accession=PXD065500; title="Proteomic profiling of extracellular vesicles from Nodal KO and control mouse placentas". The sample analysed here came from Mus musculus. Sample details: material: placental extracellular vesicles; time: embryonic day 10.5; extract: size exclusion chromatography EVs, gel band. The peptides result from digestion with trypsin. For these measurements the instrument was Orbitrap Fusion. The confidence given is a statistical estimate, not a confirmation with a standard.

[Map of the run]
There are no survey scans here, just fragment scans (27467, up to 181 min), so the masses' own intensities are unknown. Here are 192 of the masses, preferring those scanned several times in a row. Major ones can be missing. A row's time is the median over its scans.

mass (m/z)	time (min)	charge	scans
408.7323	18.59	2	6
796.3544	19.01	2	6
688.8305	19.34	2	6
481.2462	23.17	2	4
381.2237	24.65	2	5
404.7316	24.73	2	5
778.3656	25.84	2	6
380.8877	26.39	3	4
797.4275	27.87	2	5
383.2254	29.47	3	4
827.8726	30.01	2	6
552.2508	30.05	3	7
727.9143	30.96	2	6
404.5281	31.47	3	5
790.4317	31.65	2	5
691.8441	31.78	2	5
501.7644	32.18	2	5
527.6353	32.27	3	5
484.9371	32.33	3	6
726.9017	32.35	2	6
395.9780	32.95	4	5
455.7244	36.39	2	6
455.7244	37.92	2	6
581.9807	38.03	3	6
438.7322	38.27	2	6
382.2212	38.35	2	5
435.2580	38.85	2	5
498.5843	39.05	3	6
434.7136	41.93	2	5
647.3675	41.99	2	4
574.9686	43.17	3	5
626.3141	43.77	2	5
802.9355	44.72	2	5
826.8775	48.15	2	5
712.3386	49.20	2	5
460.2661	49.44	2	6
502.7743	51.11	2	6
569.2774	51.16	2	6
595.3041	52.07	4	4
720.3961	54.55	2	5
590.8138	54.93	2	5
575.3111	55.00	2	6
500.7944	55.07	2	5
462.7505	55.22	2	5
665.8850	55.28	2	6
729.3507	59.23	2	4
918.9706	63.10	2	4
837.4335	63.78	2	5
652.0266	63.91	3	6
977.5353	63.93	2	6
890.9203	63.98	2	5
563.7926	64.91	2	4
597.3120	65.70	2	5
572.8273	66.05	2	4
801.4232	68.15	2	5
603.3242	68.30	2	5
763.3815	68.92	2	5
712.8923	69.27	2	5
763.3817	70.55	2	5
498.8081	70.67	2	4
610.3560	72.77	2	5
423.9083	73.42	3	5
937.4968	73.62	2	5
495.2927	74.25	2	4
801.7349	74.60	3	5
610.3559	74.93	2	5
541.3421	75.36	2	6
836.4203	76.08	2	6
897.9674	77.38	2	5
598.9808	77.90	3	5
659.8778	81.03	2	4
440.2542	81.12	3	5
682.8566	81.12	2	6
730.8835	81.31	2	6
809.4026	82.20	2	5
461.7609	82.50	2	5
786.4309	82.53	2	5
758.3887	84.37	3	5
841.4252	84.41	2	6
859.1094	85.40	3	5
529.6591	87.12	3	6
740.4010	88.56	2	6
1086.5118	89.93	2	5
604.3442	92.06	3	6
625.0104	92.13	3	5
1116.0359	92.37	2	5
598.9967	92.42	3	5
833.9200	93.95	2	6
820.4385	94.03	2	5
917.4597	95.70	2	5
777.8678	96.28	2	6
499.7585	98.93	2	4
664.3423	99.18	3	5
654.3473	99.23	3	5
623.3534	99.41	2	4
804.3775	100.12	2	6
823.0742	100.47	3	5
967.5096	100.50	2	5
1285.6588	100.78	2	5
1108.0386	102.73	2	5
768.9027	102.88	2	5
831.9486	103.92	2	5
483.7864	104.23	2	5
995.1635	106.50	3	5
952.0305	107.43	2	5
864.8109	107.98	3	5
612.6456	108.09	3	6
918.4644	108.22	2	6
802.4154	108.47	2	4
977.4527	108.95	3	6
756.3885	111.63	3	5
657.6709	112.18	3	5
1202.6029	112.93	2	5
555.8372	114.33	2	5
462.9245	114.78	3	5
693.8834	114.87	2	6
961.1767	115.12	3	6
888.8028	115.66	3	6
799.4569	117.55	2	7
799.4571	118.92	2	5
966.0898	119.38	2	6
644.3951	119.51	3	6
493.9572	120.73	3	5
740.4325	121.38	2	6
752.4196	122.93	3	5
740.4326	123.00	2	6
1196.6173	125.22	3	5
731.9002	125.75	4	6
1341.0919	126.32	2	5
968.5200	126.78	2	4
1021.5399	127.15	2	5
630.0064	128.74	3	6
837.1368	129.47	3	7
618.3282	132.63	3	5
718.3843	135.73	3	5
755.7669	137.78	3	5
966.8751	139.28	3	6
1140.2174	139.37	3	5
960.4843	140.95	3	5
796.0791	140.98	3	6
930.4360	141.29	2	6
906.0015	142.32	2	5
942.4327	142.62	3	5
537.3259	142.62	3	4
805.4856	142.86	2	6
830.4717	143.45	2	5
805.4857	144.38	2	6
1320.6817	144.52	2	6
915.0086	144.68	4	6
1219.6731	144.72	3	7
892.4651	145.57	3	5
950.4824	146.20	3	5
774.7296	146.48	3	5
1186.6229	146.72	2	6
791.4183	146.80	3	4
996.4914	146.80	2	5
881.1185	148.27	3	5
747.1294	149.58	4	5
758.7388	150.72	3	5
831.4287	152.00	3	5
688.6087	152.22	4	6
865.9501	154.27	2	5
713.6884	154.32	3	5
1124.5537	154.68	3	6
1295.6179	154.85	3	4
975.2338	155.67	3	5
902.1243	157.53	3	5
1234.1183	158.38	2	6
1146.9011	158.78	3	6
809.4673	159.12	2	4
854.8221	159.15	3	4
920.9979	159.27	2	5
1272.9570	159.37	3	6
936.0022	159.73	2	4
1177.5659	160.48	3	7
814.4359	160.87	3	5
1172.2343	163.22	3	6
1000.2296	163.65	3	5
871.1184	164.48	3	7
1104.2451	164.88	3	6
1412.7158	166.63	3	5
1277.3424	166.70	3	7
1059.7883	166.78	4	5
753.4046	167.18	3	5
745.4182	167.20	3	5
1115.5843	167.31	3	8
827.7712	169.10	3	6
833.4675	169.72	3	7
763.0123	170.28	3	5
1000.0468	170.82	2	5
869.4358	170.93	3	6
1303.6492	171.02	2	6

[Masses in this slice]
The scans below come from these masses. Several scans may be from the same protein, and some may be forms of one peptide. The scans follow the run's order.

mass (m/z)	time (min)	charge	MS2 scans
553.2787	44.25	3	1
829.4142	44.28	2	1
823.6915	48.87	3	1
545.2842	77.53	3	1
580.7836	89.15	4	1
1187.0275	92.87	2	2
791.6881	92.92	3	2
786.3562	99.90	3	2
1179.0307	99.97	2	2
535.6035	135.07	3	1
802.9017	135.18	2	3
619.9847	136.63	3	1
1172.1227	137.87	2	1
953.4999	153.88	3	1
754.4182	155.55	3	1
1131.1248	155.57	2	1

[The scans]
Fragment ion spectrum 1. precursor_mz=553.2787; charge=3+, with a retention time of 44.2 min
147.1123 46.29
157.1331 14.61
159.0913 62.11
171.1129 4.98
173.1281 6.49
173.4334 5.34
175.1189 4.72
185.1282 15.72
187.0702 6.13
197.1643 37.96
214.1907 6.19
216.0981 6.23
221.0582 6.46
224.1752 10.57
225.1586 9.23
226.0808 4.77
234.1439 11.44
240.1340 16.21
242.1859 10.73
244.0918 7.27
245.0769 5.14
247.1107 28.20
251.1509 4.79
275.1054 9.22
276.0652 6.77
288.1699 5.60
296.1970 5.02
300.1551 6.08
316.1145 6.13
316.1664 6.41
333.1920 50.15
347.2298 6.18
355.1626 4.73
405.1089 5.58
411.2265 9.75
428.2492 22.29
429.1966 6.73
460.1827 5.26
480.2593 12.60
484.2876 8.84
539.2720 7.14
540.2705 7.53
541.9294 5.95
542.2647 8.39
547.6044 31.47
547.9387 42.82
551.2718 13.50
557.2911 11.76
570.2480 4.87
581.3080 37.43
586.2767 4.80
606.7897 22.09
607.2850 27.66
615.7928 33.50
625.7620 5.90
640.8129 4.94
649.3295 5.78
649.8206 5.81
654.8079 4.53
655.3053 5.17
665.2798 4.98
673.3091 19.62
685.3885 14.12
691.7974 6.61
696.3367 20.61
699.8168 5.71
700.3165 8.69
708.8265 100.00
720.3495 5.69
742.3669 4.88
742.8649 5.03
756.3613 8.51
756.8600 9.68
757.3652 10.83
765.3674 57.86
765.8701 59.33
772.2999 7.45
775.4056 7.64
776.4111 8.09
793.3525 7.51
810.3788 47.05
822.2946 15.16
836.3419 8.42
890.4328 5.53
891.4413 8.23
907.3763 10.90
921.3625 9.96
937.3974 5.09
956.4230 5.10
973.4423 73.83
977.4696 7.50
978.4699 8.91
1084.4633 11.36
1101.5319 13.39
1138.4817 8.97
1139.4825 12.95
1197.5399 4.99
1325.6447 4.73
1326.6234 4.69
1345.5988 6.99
Interpreted peaks: 147.1123 -> y1+ +K; 333.1920 -> y2+ +W; 480.2593 -> y3+ +F; 581.3080 -> y4+ +T; 696.3367 -> y5+ +D; 810.3788 -> y6+ +N; 973.4423 -> y7+ +Y; 1101.5319 -> y8+ +K; 551.2718 -> y8++; 615.7928 -> y9++ +E; 1345.5988 -> y10+ +D; 673.3091 -> y10++; 708.8265 -> y11++ +A; 765.3674 -> y12++ +I; 242.1859 -> b2+ +KI; 428.2492 -> b4+ +AD; 557.2911 -> b5+ +E; 685.3885 -> b6+ +K; 539.2720 -> b9++ +YND; 1325.6447 -> b11+ +TF; 756.3613 -> b12++ +W; 316.1664 -> y2-NH3+; 793.3525 -> y6-NH3+; 956.4230 -> y7-NH3+; 542.2647 -> y8-H2O++; 606.7897 -> y9-H2O++; 607.2850 -> y9-NH3++; 699.8168 -> y11-H2O++; 700.3165 -> y11-NH3++; 756.8600 -> y12-NH3++; 224.1752 -> b2-H2O+; 225.1586 -> b2-NH3+; 296.1970 -> b3-NH3+; 411.2265 -> b4-NH3+; 540.2705 -> b5-NH3+; 654.8079 -> b11-NH3++; 214.1907 -> a2+; 547.6044 -> parent-NH3+++; 157.1331 -> int. IA-CO; 185.1282 -> int. IA; 187.0702 -> int. AD; 245.0769 -> int. DE; 300.1551 -> int. IAD; 316.1145 -> int. ADE; 429.1966 -> int. IADE; 159.0913 -> Imm-W; 547.9387 -> parent-NH3+++ isotope; 655.3053 -> b11-NH3++ isotope; 757.3652 -> y12-NH3++ isotope; 765.8701 -> y12++ isotope
Best hit: KIADEKYNDTFWK
Probability correct: 99%
Other candidates: none close

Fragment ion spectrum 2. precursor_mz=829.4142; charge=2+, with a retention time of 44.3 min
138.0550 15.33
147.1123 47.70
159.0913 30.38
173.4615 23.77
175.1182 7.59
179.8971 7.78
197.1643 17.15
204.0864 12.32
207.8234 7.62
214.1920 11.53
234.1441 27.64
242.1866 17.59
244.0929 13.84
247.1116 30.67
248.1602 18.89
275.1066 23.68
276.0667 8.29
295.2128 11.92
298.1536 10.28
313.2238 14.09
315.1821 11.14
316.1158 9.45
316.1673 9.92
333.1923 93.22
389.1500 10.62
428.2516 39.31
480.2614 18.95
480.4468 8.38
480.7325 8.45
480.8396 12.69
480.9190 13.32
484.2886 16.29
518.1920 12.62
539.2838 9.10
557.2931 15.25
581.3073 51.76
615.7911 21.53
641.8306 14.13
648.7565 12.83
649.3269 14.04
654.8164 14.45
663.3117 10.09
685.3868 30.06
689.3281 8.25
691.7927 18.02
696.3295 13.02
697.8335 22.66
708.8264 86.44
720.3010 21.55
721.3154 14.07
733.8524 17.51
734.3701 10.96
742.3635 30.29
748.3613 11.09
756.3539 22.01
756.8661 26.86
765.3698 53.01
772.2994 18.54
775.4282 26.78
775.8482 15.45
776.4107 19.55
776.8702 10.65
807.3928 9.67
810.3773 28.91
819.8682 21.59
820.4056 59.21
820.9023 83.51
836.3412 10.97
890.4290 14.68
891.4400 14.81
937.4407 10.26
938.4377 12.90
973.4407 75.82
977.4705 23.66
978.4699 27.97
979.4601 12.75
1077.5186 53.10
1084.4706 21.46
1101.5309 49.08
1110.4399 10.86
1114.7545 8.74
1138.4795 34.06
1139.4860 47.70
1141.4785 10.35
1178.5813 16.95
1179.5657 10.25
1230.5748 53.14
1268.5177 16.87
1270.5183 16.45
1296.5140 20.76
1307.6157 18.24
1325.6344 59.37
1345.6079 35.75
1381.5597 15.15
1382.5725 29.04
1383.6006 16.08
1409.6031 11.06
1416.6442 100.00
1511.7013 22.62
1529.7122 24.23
Same neutral mass as scan 1, at another charge and at about the same time. The peaks in common include that scan's y5+, y6+, y7+, y8+, y9++, y10+, y11++ and y12++.
Interpreted peaks: 147.1123 -> y1+ +K; 333.1923 -> y2+ +W; 480.2614 -> y3+ +F; 581.3073 -> y4+ +T; 696.3295 -> y5+ +D; 810.3773 -> y6+ +N; 973.4407 -> y7+ +Y; 1101.5309 -> y8+ +K; 1230.5748 -> y9+ +E; 615.7911 -> y9++; 1345.6079 -> y10+ +D; 1416.6442 -> y11+ +A; 708.8264 -> y11++; 1529.7122 -> y12+ +I; 765.3698 -> y12++; 242.1866 -> b2+ +KI; 313.2238 -> b3+ +A; 428.2516 -> b4+ +D; 557.2931 -> b5+ +E; 685.3868 -> b6+ +K; 1077.5186 -> b9+ +YND; 1178.5813 -> b10+ +T; 1325.6344 -> b11+ +F; 663.3117 -> b11++; 1511.7013 -> b12+ +W; 756.3539 -> b12++; 315.1821 -> y2-H2O+; 316.1673 -> y2-NH3+; 295.2128 -> b3-H2O+; 1307.6157 -> b11-H2O+; 654.8164 -> b11-NH3++; 214.1920 -> a2+; 820.4056 -> parent-H2O++; 820.9023 -> parent-NH3++; 316.1158 -> int. ADE; 159.0913 -> Imm-W; 756.8661 -> b12++ isotope; 1179.5657 -> b10+ isotope
Best hit: KIADEKYNDTFWK
Probability correct: 99%
Other candidates: none close

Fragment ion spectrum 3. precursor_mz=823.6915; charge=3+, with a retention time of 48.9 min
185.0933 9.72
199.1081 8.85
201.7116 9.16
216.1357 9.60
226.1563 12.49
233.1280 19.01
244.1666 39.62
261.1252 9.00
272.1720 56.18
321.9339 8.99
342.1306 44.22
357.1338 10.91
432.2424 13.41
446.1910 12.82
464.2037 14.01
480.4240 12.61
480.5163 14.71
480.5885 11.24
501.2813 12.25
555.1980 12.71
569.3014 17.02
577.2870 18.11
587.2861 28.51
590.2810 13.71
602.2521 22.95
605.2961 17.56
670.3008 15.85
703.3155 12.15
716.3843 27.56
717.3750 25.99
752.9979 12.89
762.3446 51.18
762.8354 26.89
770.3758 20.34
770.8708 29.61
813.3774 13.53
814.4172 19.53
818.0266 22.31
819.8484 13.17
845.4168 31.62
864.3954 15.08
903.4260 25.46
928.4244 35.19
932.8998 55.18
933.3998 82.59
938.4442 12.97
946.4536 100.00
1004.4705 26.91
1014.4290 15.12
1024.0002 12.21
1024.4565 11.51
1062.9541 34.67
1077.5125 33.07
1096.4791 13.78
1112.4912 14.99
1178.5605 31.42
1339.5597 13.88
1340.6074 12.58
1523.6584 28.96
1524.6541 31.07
Interpreted peaks: 244.1666 -> y2+ +PK; 432.2424 -> y4+ +ST; 569.3014 -> y5+ +H; 716.3843 -> y6+ +F; 845.4168 -> y7+ +E; 946.4536 -> y8+ +T; 1077.5125 -> y9+ +M; 1178.5605 -> y10+ +T; 1339.5597 -> y11+ +C[+58.0055]; 670.3008 -> y11++; 762.3446 -> y13++ +PS; 819.8484 -> y14++ +D; 932.8998 -> y16++ +PE; 1014.4290 -> y17++ +Y; 605.2961 -> b5+; 1523.6584 -> b13+; 1062.9541 -> b18++; 226.1563 -> y2-H2O+; 587.2861 -> b5-H2O+; 813.3774 -> b7-H2O+; 928.4244 -> b8-H2O+; 1112.4912 -> b10-H2O+; 818.0266 -> parent-NH3+++; 185.0933 -> int. PS; 199.1081 -> int. TP; 216.1357 -> int. SK; 233.1280 -> int. PY-CO; 261.1252 -> int. PY; 342.1306 -> int. PED; 602.2521 -> int. PYPED; 762.8354 -> y13++ isotope; 933.3998 -> y16++ isotope; 1524.6541 -> b13+ isotope
Best hit: ESKPYPEDPSC[+58.0055]TMTEFHSTPK
Probability correct: 90%
Other candidates: none close

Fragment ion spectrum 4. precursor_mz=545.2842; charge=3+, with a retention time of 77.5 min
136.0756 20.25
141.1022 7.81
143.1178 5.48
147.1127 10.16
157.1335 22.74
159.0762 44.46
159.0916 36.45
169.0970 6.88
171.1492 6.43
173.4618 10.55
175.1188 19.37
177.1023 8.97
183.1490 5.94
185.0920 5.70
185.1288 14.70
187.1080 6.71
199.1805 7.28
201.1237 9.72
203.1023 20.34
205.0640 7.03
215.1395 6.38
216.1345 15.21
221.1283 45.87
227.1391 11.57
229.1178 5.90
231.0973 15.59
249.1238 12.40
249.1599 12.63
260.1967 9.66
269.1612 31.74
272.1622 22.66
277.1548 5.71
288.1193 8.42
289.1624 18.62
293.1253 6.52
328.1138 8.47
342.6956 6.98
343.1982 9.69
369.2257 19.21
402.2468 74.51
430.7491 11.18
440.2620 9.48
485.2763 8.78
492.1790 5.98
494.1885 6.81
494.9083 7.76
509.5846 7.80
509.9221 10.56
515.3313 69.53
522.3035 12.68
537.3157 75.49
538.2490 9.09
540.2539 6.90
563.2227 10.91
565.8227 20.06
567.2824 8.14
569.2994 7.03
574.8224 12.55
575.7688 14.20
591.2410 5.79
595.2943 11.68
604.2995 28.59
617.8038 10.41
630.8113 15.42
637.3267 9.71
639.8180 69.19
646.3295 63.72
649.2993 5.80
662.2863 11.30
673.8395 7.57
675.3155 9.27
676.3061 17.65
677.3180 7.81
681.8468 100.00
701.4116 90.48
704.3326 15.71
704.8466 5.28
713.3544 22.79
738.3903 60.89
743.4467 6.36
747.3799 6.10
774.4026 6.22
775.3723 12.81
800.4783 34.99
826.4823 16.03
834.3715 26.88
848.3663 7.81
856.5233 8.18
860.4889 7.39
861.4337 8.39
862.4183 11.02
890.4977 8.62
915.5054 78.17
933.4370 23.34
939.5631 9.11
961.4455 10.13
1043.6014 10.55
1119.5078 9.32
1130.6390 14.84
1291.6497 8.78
Interpreted peaks: 175.1188 -> y1+ +R; 289.1624 -> y2+ +N; 402.2468 -> y3+ +L; 515.3313 -> y4+ +I; 701.4116 -> y5+ +W; 800.4783 -> y6+ +V; 915.5054 -> y7+ +D; 1043.6014 -> y8+ +K; 522.3035 -> y8++; 1130.6390 -> y9+ +S; 565.8227 -> y9++; 1291.6497 -> y10+ +C[+58.0055]; 646.3295 -> y10++; 681.8468 -> y11++ +A; 738.3903 -> y12++ +L; 159.0762 -> b2+ +SA; 272.1622 -> b3+ +L; 343.1982 -> b4+ +A; 591.2410 -> b6+ +C[+58.0055]S; 834.3715 -> b8+ +KD; 933.4370 -> b9+ +V; 1119.5078 -> b10+ +W; 342.6956 -> y5-NH3++; 637.3267 -> y10-H2O++; 157.1335 -> int. AL-CO; 185.1288 -> int. AL; 216.1345 -> int. SK; 492.1790 -> int. C[+58.0055]SKD; 159.0916 -> Imm-W
Best hit: SALAC[+58.0055]SKDVWILNR
Probability correct: 90%
Other candidates: none close

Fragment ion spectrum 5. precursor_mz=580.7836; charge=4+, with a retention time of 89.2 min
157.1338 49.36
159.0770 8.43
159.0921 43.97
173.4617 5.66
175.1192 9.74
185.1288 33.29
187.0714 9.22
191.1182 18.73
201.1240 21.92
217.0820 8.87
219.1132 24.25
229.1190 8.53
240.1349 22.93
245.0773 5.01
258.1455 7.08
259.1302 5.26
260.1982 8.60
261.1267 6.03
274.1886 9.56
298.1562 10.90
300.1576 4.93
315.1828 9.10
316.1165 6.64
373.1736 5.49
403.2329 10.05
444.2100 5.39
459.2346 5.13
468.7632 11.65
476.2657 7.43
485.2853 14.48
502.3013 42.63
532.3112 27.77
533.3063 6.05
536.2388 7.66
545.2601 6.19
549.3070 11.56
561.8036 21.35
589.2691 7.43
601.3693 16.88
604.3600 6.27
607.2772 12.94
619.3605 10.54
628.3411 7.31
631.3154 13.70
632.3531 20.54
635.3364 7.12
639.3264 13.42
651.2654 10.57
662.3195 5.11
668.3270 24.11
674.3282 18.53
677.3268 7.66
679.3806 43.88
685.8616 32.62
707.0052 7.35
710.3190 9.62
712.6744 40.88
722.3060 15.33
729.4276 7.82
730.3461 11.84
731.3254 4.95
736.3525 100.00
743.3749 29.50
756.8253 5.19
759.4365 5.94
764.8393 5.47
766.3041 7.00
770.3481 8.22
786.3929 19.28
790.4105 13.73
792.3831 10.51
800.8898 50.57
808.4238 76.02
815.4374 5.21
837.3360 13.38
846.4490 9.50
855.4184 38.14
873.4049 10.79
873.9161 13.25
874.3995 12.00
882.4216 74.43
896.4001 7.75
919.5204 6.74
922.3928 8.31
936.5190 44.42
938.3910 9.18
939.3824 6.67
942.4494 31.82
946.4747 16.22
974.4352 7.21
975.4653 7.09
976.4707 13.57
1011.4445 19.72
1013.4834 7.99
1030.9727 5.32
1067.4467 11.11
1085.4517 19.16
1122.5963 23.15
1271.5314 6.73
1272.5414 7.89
Interpreted peaks: 260.1982 -> y2+ +IK; 532.3112 -> y5+ +GTN; 679.3806 -> y6+ +F; 808.4238 -> y7+ +E; 936.5190 -> y8+ +K; 468.7632 -> y8++; 1122.5963 -> y9+ +W; 561.8036 -> y9++; 635.3364 -> y10++ +F; 685.8616 -> y11++ +T; 743.3749 -> y12++ +D; 800.8898 -> y13++ +N(+0.98); 882.4216 -> y14++ +Y; 946.4747 -> y15++ +K; 631.3154 -> y15+++; 674.3282 -> y16+++ +E; 712.6744 -> y17+++ +D; 736.3525 -> y18+++ +A; 185.1288 -> b2+ +IA; 300.1576 -> b3+ +D; 1030.9727 -> b17++; 258.1455 -> y5-NH3++; 790.4105 -> y7-H2O+; 792.3831 -> y13-NH3++; 873.9161 -> y14-NH3++; 157.1338 -> a2+; 159.0770 -> int. GT; 187.0714 -> int. AD; 217.0820 -> int. DT; 245.0773 -> int. DE; 315.1828 -> int. WK; 316.1165 -> int. ADE; 373.1736 -> int. DEK; 444.2100 -> int. ADEK; 536.2388 -> int. DEKY; 159.0921 -> Imm-W; 533.3063 -> y5+ isotope
Best hit: IADEKYN(+0.98)DTFWKEFGTNIK
Probability correct: 98%
Other candidates: none close

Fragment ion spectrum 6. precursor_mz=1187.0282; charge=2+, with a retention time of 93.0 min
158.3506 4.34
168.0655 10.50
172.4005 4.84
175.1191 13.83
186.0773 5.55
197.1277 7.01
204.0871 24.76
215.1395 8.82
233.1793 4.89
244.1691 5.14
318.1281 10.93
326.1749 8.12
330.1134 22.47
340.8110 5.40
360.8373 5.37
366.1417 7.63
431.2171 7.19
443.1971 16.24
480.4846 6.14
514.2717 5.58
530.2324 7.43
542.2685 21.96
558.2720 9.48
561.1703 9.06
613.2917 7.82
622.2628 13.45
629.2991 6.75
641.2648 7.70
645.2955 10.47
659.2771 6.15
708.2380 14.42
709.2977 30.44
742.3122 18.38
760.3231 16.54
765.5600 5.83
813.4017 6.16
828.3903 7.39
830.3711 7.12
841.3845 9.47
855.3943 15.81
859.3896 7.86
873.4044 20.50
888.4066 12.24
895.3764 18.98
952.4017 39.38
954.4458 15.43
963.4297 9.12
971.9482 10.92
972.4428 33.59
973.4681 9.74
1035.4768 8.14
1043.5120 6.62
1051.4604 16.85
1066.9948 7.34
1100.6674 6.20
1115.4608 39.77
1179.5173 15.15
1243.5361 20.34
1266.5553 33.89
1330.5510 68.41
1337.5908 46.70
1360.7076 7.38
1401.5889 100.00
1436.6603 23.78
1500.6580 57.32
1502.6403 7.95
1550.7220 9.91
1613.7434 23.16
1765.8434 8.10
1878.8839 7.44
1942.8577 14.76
Interpreted peaks: 175.1191 -> y1+ +R; 622.2628 -> y5+; 709.2977 -> y6+ +S; 895.3764 -> y7+ +W; 952.4017 -> y8+ +G; 1115.4608 -> y9+ +Y; 1330.5510 -> y11+ +SQ; 1401.5889 -> y12+ +A; 1500.6580 -> y13+ +V; 1613.7434 -> y14+ +L; 1942.8577 -> y17+ +PC[+58.0055]A; 215.1395 -> b2+ +LT; 431.2171 -> b4+ +ES; 760.3231 -> b7+ +PC[+58.0055]A; 873.4044 -> b8+ +L; 1043.5120 -> b10+ +VA; 558.2720 -> y5-CH4SO+; 645.2955 -> y6-CH4SO+; 888.4066 -> y8-CH4SO+; 1051.4604 -> y9-CH4SO+; 1179.5173 -> y10-CH4SO+; 1266.5553 -> y11-CH4SO+; 1337.5908 -> y12-CH4SO+; 1436.6603 -> y13-CH4SO+; 197.1277 -> b2-H2O+; 326.1749 -> b3-H2O+; 742.3122 -> b7-H2O+; 855.3943 -> b8-H2O+; 318.1281 -> int. TES; 330.1134 -> int. PC[+58.0055]A; 443.1971 -> int. PC[+58.0055]AL; 542.2685 -> int. PC[+58.0055]ALV
Best hit: LTESPC[+58.0055]ALVASQYGWSGNM[+15.9949]ER
Probability correct: 90%
Other candidates: none close

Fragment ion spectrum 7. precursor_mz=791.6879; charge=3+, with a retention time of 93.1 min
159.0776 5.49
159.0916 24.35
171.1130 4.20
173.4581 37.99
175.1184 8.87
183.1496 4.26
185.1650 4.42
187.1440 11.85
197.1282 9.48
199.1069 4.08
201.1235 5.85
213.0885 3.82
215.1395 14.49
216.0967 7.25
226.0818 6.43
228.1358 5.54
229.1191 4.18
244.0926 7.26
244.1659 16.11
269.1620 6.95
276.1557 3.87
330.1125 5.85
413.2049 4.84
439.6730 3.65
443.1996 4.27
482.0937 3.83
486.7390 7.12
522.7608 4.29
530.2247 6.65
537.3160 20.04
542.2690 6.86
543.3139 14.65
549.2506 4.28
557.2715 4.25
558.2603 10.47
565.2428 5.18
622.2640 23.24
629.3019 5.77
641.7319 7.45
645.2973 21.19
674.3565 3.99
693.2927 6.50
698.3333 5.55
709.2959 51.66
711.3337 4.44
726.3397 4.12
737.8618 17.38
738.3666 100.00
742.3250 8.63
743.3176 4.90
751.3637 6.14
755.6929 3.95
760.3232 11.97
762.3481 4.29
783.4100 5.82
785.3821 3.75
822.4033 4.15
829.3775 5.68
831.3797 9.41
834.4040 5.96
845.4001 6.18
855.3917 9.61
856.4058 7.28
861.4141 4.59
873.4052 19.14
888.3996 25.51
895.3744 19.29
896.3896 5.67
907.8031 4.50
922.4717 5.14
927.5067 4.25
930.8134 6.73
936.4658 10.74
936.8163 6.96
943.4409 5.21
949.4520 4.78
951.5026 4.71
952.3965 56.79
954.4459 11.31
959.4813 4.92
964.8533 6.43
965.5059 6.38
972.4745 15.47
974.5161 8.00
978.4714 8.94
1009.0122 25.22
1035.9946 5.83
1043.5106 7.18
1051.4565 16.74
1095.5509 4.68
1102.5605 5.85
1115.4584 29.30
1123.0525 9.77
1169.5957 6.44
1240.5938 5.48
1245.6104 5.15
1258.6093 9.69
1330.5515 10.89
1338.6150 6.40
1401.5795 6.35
Same neutral mass as scan 6, in a different charge state and at about the same time. Shared peaks include scan 6's y1+, y5+, y6+, y7+, y8+, y9+, y11+ and y12+.
Interpreted peaks: 175.1184 -> y1+ +R; 565.2428 -> y4+ +NM[+15.9949]E; 622.2640 -> y5+ +G; 709.2959 -> y6+ +S; 895.3744 -> y7+ +W; 952.3965 -> y8+ +G; 1115.4584 -> y9+ +Y; 1330.5515 -> y11+ +SQ; 1401.5795 -> y12+ +A; 215.1395 -> b2+ +LT; 760.3232 -> b7+; 873.4052 -> b8+ +L; 972.4745 -> b9+ +V; 1043.5106 -> b10+ +A; 1258.6093 -> b12+ +SQ; 558.2603 -> y5-CH4SO+; 645.2973 -> y6-CH4SO+; 831.3797 -> y7-CH4SO+; 439.6730 -> y7-NH3++; 888.3996 -> y8-CH4SO+; 1051.4565 -> y9-CH4SO+; 197.1282 -> b2-H2O+; 413.2049 -> b4-H2O+; 855.3917 -> b8-H2O+; 1240.5938 -> b12-H2O+; 187.1440 -> a2+; 845.4001 -> a8+; 330.1125 -> int. PC[+58.0055]A; 443.1996 -> int. PC[+58.0055]AL; 542.2690 -> int. PC[+58.0055]ALV; 159.0916 -> Imm-W; 856.4058 -> b8-H2O+ isotope; 896.3896 -> y7+ isotope
Best hit: LTESPC[+58.0055]ALVASQYGWSGNM[+15.9949]ER
Probability correct: 90%
Other candidates: none close

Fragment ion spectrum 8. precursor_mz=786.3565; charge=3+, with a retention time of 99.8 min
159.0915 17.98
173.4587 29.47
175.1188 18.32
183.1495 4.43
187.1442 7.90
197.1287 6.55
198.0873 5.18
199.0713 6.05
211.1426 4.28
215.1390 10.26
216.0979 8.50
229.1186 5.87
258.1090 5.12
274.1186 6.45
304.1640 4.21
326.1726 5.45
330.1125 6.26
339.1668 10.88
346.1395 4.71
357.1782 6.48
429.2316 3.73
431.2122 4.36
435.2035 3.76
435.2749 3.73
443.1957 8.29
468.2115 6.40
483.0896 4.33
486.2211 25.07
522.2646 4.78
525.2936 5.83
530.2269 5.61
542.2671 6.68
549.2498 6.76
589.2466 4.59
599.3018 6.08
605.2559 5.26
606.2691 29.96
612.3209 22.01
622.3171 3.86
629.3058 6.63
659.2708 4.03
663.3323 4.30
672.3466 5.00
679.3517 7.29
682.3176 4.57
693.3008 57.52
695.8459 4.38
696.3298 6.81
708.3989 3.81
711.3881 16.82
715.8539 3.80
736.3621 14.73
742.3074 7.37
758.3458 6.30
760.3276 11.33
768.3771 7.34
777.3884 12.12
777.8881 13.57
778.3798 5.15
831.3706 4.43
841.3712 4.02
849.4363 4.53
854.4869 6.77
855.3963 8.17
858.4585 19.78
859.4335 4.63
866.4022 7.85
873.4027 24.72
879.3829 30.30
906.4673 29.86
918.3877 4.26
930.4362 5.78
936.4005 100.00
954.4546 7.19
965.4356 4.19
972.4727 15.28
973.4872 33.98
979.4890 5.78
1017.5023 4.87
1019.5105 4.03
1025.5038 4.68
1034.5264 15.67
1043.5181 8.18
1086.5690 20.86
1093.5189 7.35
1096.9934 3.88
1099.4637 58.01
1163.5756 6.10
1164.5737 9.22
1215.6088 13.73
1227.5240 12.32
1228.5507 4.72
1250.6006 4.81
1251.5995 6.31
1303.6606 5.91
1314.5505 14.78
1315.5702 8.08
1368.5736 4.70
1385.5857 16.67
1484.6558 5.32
Compared with scan 6, this peptide measures about 15.99 Da lighter. The peaks in common include that scan's b2+, b4+, b7+, b8+, b10+ and y1+. Moved by the same mass: scan 6's y5+ to 606.2691, y6+ to 693.3008, y7+ to 879.3829, y8+ to 936.4005, y9+ to 1099.4637.
Interpreted peaks: 175.1188 -> y1+ +R; 304.1640 -> y2+ +E; 435.2035 -> y3+ +M; 549.2498 -> y4+ +N; 606.2691 -> y5+ +G; 693.3008 -> y6+ +S; 879.3829 -> y7+ +W; 936.4005 -> y8+ +G; 1099.4637 -> y9+ +Y; 1227.5240 -> y10+ +Q; 1314.5505 -> y11+ +S; 1385.5857 -> y12+ +A; 1484.6558 -> y13+ +V; 215.1390 -> b2+ +LT; 431.2122 -> b4+ +ES; 760.3276 -> b7+ +PC[+58.0055]A; 873.4027 -> b8+ +L; 972.4727 -> b9+ +V; 1043.5181 -> b10+ +A; 589.2466 -> y5-NH3+; 918.3877 -> y8-H2O+; 605.2559 -> y10-H2O++; 1368.5736 -> y12-NH3+; 197.1287 -> b2-H2O+; 326.1726 -> b3-H2O+; 742.3074 -> b7-H2O+; 855.3963 -> b8-H2O+; 954.4546 -> b9-H2O+; 1025.5038 -> b10-H2O+; 187.1442 -> a2+; 198.0873 -> int. SQ-H2O; 216.0979 -> int. SQ; 274.1186 -> int. WS; 330.1125 -> int. PC[+58.0055]A; 346.1395 -> int. C[+58.0055]AL; 443.1957 -> int. PC[+58.0055]AL; 542.2671 -> int. PC[+58.0055]ALV; 159.0915 -> Imm-W; 1315.5702 -> y11+ isotope
Best hit: LTESPC[+58.0055]ALVASQYGWSGNMER
Probability correct: 90%
Other candidates: none close

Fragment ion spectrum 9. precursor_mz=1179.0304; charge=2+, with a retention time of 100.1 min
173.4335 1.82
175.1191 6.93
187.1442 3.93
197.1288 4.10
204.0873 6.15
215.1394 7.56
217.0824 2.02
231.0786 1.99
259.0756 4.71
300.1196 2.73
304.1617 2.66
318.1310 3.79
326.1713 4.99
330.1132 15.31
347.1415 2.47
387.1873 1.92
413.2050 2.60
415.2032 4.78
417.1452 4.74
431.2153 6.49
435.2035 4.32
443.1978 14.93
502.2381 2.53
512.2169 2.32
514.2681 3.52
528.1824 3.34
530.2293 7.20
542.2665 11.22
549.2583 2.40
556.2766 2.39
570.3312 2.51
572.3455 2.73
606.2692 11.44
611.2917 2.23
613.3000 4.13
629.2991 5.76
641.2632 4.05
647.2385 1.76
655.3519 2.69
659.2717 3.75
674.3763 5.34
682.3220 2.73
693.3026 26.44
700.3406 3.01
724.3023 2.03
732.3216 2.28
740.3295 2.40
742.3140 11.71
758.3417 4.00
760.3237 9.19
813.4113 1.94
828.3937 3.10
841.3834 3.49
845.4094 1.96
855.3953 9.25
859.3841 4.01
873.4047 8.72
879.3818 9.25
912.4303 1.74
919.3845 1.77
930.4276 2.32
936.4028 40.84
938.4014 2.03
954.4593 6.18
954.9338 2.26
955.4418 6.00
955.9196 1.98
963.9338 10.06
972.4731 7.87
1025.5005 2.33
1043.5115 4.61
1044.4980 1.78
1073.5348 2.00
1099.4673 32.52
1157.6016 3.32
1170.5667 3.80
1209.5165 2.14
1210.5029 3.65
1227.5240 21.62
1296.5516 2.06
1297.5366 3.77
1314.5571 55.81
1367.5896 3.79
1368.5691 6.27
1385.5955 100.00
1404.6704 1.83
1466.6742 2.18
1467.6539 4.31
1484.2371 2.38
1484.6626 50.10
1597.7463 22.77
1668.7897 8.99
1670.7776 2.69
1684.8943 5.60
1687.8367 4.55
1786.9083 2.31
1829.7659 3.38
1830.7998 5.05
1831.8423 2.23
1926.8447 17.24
Same neutral mass as scan 8, at another charge and at about the same time. Recurring here: scan 8's y6+, y7+, y8+, y9+, y10+, y11+, y12+ and y13+.
Interpreted peaks: 175.1191 -> y1+ +R; 304.1617 -> y2+ +E; 435.2035 -> y3+ +M; 606.2692 -> y5+ +GN; 693.3026 -> y6+ +S; 879.3818 -> y7+ +W; 936.4028 -> y8+ +G; 1099.4673 -> y9+ +Y; 1227.5240 -> y10+ +Q; 1314.5571 -> y11+ +S; 1385.5955 -> y12+ +A; 1484.6626 -> y13+ +V; 1597.7463 -> y14+ +L; 1668.7897 -> y15+ +A; 1926.8447 -> y17+ +PC[+58.0055]; 963.9338 -> y17++; 215.1394 -> b2+ +LT; 431.2153 -> b4+ +ES; 760.3237 -> b7+ +PC[+58.0055]A; 873.4047 -> b8+ +L; 972.4731 -> b9+ +V; 1043.5115 -> b10+ +A; 919.3845 -> y8-NH3+; 1209.5165 -> y10-H2O+; 1210.5029 -> y10-NH3+; 1296.5516 -> y11-H2O+; 1297.5366 -> y11-NH3+; 1367.5896 -> y12-H2O+; 1368.5691 -> y12-NH3+; 954.9338 -> y17-H2O++; 197.1288 -> b2-H2O+; 326.1713 -> b3-H2O+; 413.2050 -> b4-H2O+; 742.3140 -> b7-H2O+; 855.3953 -> b8-H2O+; 954.4593 -> b9-H2O+; 1025.5005 -> b10-H2O+; 187.1442 -> a2+; 732.3216 -> a7+; 845.4094 -> a8+; 217.0824 -> int. ES; 231.0786 -> int. PC[+58.0055]-CO; 259.0756 -> int. PC[+58.0055]; 300.1196 -> int. TES-H2O; 318.1310 -> int. TES; 330.1132 -> int. PC[+58.0055]A; 417.1452 -> int. SPC[+58.0055]A; 443.1978 -> int. PC[+58.0055]AL; 542.2665 -> int. PC[+58.0055]ALV; 613.3000 -> int. PC[+58.0055]ALVA; 1044.4980 -> b10+ isotope
Best hit: LTESPC[+58.0055]ALVASQYGWSGNMER
Probability correct: 90%
Other candidates: none close
Likely interfering peptide: TPFLLVGTQIDLRDDPSTIEK, charge 2, m/z 1179.63; its peaks: 572.3455 -> b5+; 674.3763 -> y6+; 1684.8943 -> b15+; 1687.8367 -> y15+; 1786.9083 -> y16+

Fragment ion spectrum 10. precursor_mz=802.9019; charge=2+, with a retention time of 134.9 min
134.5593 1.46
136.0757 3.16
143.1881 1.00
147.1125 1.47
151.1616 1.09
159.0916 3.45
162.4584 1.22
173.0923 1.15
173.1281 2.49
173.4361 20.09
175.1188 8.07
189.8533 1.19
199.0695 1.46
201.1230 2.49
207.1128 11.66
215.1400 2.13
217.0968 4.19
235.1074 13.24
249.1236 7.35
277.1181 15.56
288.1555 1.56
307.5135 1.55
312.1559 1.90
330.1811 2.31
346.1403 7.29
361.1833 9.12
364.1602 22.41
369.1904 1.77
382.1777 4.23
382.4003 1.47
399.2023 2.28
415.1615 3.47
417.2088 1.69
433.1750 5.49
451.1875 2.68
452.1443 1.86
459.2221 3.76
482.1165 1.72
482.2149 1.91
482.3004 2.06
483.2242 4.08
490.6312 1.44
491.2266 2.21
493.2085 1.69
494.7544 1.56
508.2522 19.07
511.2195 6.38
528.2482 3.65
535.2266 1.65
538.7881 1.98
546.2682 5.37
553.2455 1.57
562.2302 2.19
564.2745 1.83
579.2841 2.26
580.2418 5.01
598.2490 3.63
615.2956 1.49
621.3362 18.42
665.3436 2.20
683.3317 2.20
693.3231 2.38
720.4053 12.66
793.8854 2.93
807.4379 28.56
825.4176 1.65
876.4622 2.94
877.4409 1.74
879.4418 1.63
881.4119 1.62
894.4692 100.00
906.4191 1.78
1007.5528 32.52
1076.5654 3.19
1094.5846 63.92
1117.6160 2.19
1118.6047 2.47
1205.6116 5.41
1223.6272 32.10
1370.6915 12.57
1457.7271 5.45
Interpreted peaks: 175.1188 -> y1+ +R; 361.1833 -> y3+ +GE; 508.2522 -> y4+ +F; 621.3362 -> y5+ +I; 720.4053 -> y6+ +V; 807.4379 -> y7+ +S; 894.4692 -> y8+ +S; 1007.5528 -> y9+ +I; 1094.5846 -> y10+ +S; 1223.6272 -> y11+ +E; 1370.6915 -> y12+ +F; 1457.7271 -> y13+ +S; 235.1074 -> b2+ +FS; 382.1777 -> b3+ +F; 511.2195 -> b4+ +E; 598.2490 -> b5+ +S; 491.2266 -> y4-NH3+; 876.4622 -> y8-H2O+; 877.4409 -> y8-NH3+; 1076.5654 -> y10-H2O+; 538.7881 -> y10-H2O++; 1205.6116 -> y11-H2O+; 217.0968 -> b2-H2O+; 493.2085 -> b4-H2O+; 580.2418 -> b5-H2O+; 693.3231 -> b6-H2O+; 207.1128 -> a2+; 483.2242 -> a4+; 173.1281 -> int. SI-CO; 201.1230 -> int. SI; 249.1236 -> int. FE-CO; 277.1181 -> int. FE; 288.1555 -> int. SIS; 451.1875 -> int. SFES
Best hit: FSFESISSVIFGER
Probability correct: 99%
Other candidates: none close

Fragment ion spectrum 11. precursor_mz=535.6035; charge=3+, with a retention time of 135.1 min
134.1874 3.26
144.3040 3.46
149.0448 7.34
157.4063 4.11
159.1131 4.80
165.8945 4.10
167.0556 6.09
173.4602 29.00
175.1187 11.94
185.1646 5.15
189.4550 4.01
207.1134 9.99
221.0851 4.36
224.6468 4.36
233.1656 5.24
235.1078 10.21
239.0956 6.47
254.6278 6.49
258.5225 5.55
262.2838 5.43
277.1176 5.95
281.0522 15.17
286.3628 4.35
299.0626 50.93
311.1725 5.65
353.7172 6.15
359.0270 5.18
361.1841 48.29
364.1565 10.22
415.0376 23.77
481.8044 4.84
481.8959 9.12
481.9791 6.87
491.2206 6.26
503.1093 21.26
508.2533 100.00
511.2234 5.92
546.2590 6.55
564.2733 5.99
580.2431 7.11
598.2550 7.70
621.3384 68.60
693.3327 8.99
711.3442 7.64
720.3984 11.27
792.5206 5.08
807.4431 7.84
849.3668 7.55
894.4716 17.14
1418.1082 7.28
The same neutral mass as scan 10, in a different charge state and at about the same time. Recurring here: that scan's b5+, y1+, y3+, y4+, y5+, y6+, y7+ and y8+.
Interpreted peaks: 175.1187 -> y1+ +R; 361.1841 -> y3+ +GE; 508.2533 -> y4+ +F; 254.6278 -> y4++; 621.3384 -> y5+ +I; 311.1725 -> y5++; 720.3984 -> y6+ +V; 807.4431 -> y7+ +S; 894.4716 -> y8+ +S; 235.1078 -> b2+ +FS; 511.2234 -> b4+ +FE; 598.2550 -> b5+ +S; 711.3442 -> b6+ +I; 491.2206 -> y4-NH3+; 580.2431 -> b5-H2O+; 693.3327 -> b6-H2O+; 207.1134 -> a2+; 277.1176 -> int. FE; 364.1565 -> int. SFE
Best hit: FSFESISSVIFGER
Probability correct: 99%
Other candidates: none close

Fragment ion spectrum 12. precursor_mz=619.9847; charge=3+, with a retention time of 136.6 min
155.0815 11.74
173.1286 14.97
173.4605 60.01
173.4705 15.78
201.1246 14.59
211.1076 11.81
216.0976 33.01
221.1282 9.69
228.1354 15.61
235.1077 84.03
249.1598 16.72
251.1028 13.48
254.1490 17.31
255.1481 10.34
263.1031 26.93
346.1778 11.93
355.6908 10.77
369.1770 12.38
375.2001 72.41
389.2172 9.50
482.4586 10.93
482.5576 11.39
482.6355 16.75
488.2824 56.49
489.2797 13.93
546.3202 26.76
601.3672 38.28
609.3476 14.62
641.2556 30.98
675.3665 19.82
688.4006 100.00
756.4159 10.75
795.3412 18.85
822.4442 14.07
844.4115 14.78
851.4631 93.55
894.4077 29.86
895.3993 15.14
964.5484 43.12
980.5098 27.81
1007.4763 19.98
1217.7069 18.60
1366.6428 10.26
Interpreted peaks: 375.2001 -> y4+; 488.2824 -> y5+ +L; 601.3672 -> y6+ +L; 688.4006 -> y7+ +S; 851.4631 -> y8+ +Y; 964.5484 -> y9+ +L; 1217.7069 -> y12+ +PGV; 609.3476 -> y12++; 263.1031 -> b2+ +DF; 641.2556 -> b5+ +SQY; 795.3412 -> b7+ +PG; 894.4077 -> b8+ +V; 1007.4763 -> b9+ +L; 235.1077 -> a2+; 155.0815 -> int. PG; 173.1286 -> int. SL-CO; 201.1246 -> int. SL; 216.0976 -> int. SQ; 228.1354 -> int. LGG; 251.1028 -> int. YS; 254.1490 -> int. PGV; 489.2797 -> y5+ isotope; 895.3993 -> b8+ isotope
Best hit: DFSQYPGVLYSLLGGNK
Probability correct: 99%
Other candidates: none close

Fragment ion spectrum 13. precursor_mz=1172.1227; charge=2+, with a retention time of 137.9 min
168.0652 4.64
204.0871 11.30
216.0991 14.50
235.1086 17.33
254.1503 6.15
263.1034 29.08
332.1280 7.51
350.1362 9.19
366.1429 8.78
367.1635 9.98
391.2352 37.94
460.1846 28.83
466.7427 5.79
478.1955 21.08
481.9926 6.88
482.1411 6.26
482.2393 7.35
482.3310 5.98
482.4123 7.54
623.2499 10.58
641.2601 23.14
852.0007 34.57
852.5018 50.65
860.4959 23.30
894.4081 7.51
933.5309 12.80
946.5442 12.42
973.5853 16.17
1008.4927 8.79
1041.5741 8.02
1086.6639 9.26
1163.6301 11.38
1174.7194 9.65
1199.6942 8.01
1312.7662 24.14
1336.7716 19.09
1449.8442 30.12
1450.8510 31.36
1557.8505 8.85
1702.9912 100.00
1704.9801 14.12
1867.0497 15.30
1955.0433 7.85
Compared with scan 12, the neutral mass is about 485.30 Da heavier. The peaks in common include that scan's b2+, b5+ and b8+. Moved by the same mass: scan 12's y4+ to 860.4959 (y8+ here), y5+ to 973.5853 (y9+ here), y6+ to 1086.6639 (y10+ here), y8+ to 1336.7716 (y12+ here), y9+ to 1449.8442 (y13+ here).
Interpreted peaks: 391.2352 -> y3+ +PFK; 860.4959 -> y8+; 973.5853 -> y9+ +L; 1086.6639 -> y10+ +L; 1336.7716 -> y12+ +YS; 1449.8442 -> y13+ +L; 1702.9912 -> y16+ +PGV; 852.0007 -> y16++; 933.5309 -> y17++ +Y; 263.1034 -> b2+ +DF; 350.1362 -> b3+ +S; 478.1955 -> b4+ +Q; 641.2601 -> b5+ +Y; 894.4081 -> b8+ +PGV; 332.1280 -> b3-H2O+; 460.1846 -> b4-H2O+; 623.2499 -> b5-H2O+; 235.1086 -> a2+; 216.0991 -> int. SQ; 254.1503 -> int. PGV; 852.5018 -> y16++ isotope; 1450.8510 -> y13+ isotope
Best hit: DFSQYPGVLYSLLGGNKLPFK
Probability correct: 99%
Other candidates: none close

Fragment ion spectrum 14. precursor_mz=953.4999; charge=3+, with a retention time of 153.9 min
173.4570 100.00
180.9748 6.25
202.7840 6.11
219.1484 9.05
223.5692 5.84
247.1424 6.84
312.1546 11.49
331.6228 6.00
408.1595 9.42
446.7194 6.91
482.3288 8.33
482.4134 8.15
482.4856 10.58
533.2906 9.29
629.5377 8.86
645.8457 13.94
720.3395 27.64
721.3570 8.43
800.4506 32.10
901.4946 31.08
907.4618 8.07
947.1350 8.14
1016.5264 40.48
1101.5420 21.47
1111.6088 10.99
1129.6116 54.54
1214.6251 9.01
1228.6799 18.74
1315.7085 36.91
Interpreted peaks: 533.2906 -> y5+; 800.4506 -> y8+ +PGI; 901.4946 -> y9+ +T; 1016.5264 -> y10+ +D; 1129.6116 -> y11+ +I; 1228.6799 -> y12+ +V; 1315.7085 -> y13+ +S; 247.1424 -> b2+ +FV; 408.1595 -> b3+ +C[+58.0055]; 720.3395 -> b6+ +AQL; 1101.5420 -> b10+; 1214.6251 -> b11+ +L; 1111.6088 -> y11-H2O+; 219.1484 -> a2+
Best hit: FVC[+58.0055]AQLPNAVLESISVIDTPGILSGEK
Probability correct: 90%
Other candidates: none close

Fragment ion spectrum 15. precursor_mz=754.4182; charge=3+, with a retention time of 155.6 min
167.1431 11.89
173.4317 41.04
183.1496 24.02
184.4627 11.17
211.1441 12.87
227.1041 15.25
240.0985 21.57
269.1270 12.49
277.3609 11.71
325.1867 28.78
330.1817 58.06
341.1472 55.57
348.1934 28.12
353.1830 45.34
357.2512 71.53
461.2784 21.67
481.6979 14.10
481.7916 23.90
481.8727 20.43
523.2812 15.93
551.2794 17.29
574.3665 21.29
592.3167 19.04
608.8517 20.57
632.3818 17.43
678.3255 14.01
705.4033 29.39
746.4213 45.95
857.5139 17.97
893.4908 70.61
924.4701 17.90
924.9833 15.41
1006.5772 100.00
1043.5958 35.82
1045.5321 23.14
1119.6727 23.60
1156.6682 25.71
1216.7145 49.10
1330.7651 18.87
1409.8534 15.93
Interpreted peaks: 357.2512 -> y3+ +PLK; 632.3818 -> y5+ +FQ; 746.4213 -> y6+ +N; 893.4908 -> y7+ +F; 1006.5772 -> y8+ +L; 1119.6727 -> y9+ +I; 1216.7145 -> y10+ +P; 1330.7651 -> y11+ +N; 348.1934 -> b3+ +FSL; 461.2784 -> b4+ +I; 574.3665 -> b5+ +L; 705.4033 -> b6+ +M; 1045.5321 -> b9+ +PEN; 330.1817 -> b3-H2O+; 183.1496 -> int. PI-CO; 211.1441 -> int. PI; 227.1041 -> int. PE; 325.1867 -> int. NPI; 341.1472 -> int. PEN; 551.2794 -> int. PENPI
Best hit: FSLILMPENPILFNFQPLK
Probability correct: 99%
Other candidates: none close

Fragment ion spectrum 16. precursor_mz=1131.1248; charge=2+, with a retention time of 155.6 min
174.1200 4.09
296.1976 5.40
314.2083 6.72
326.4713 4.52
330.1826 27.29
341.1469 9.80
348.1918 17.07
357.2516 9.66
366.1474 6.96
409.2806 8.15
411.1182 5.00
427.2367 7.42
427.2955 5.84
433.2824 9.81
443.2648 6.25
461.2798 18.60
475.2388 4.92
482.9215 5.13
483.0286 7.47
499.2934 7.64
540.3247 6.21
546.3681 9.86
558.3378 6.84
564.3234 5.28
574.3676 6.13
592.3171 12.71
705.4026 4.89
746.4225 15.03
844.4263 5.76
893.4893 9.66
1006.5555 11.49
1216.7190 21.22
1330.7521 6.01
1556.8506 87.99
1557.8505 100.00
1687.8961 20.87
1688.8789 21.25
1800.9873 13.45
Same neutral mass as scan 15, at another charge and at about the same time. Recurring here: scan 15's b5+, b6+, y3+, y6+, y7+, y8+, y10+ and y11+.
Interpreted peaks: 357.2516 -> y3+ +PLK; 746.4225 -> y6+ +NFQ; 893.4893 -> y7+ +F; 1006.5555 -> y8+ +L; 1216.7190 -> y10+ +PI; 1330.7521 -> y11+ +N; 1556.8506 -> y13+ +PE; 1687.8961 -> y14+ +M; 1800.9873 -> y15+ +L; 348.1918 -> b3+ +FSL; 461.2798 -> b4+ +I; 574.3676 -> b5+ +L; 705.4026 -> b6+ +M; 330.1826 -> b3-H2O+; 443.2648 -> b4-H2O+; 433.2824 -> a4+; 546.3681 -> a5+; 296.1976 -> int. SLI-H2O; 314.2083 -> int. SLI; 341.1469 -> int. PEN; 427.2955 -> int. SLIL; 1557.8505 -> y13+ isotope; 1688.8789 -> y14+ isotope
Best hit: FSLILMPENPILFNFQPLK
Probability correct: 99%
Other candidates: none close

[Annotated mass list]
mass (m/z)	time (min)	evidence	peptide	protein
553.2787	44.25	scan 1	KIADEKYNDTFWK	Hsp90b1
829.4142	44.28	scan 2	KIADEKYNDTFWK	Hsp90b1
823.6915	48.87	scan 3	ESKPYPEDPSC[+58.0055]TMTEFHSTPK	Anpep
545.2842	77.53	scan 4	SALAC[+58.0055]SKDVWILNR	Anpep
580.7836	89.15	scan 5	IADEKYN(+0.98)DTFWKEFGTNIK	Hsp90b1
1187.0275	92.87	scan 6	LTESPC[+58.0055]ALVASQYGWSGNM[+15.9949]ER	Hsp90b1
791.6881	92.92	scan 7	LTESPC[+58.0055]ALVASQYGWSGNM[+15.9949]ER	Hsp90b1
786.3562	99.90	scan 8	LTESPC[+58.0055]ALVASQYGWSGNMER	Hsp90b1
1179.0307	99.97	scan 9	LTESPC[+58.0055]ALVASQYGWSGNMER	Hsp90b1
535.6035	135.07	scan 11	FSFESISSVIFGER	Cyp11a1
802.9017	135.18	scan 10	FSFESISSVIFGER	Cyp11a1
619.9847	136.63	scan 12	DFSQYPGVLYSLLGGNK	Cyp11a1
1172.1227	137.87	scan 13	DFSQYPGVLYSLLGGNKLPFK	Cyp11a1
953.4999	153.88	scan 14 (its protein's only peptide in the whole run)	FVC[+58.0055]AQLPNAVLESISVIDTPGILSGEK	Ehd3 (rests on one peptide)
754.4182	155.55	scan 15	FSLILMPENPILFNFQPLK	Cyp11a1
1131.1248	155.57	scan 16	FSLILMPENPILFNFQPLK	Cyp11a1

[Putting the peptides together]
- Scans 1, 2, 5, 6, 7, 8 and 9: 3 peptides of Endoplasmin (Hsp90b1, P08113). These scans cover residues 474-493 and 640-660 of its 802 residues.
- Scans 3 and 4: 2 peptides of Aminopeptidase N (Anpep, P97449). These scans cover residues 253-273 and 829-842 of its 966 residues.
- Scans 10, 11, 12, 13, 15 and 16: 4 peptides of Cholesterol side-chain cleavage enzyme, mitochondrial (Cyp11a1, Q9QZ82). These scans cover residues 202-215, 290-310 and 493-511 of its 526 residues.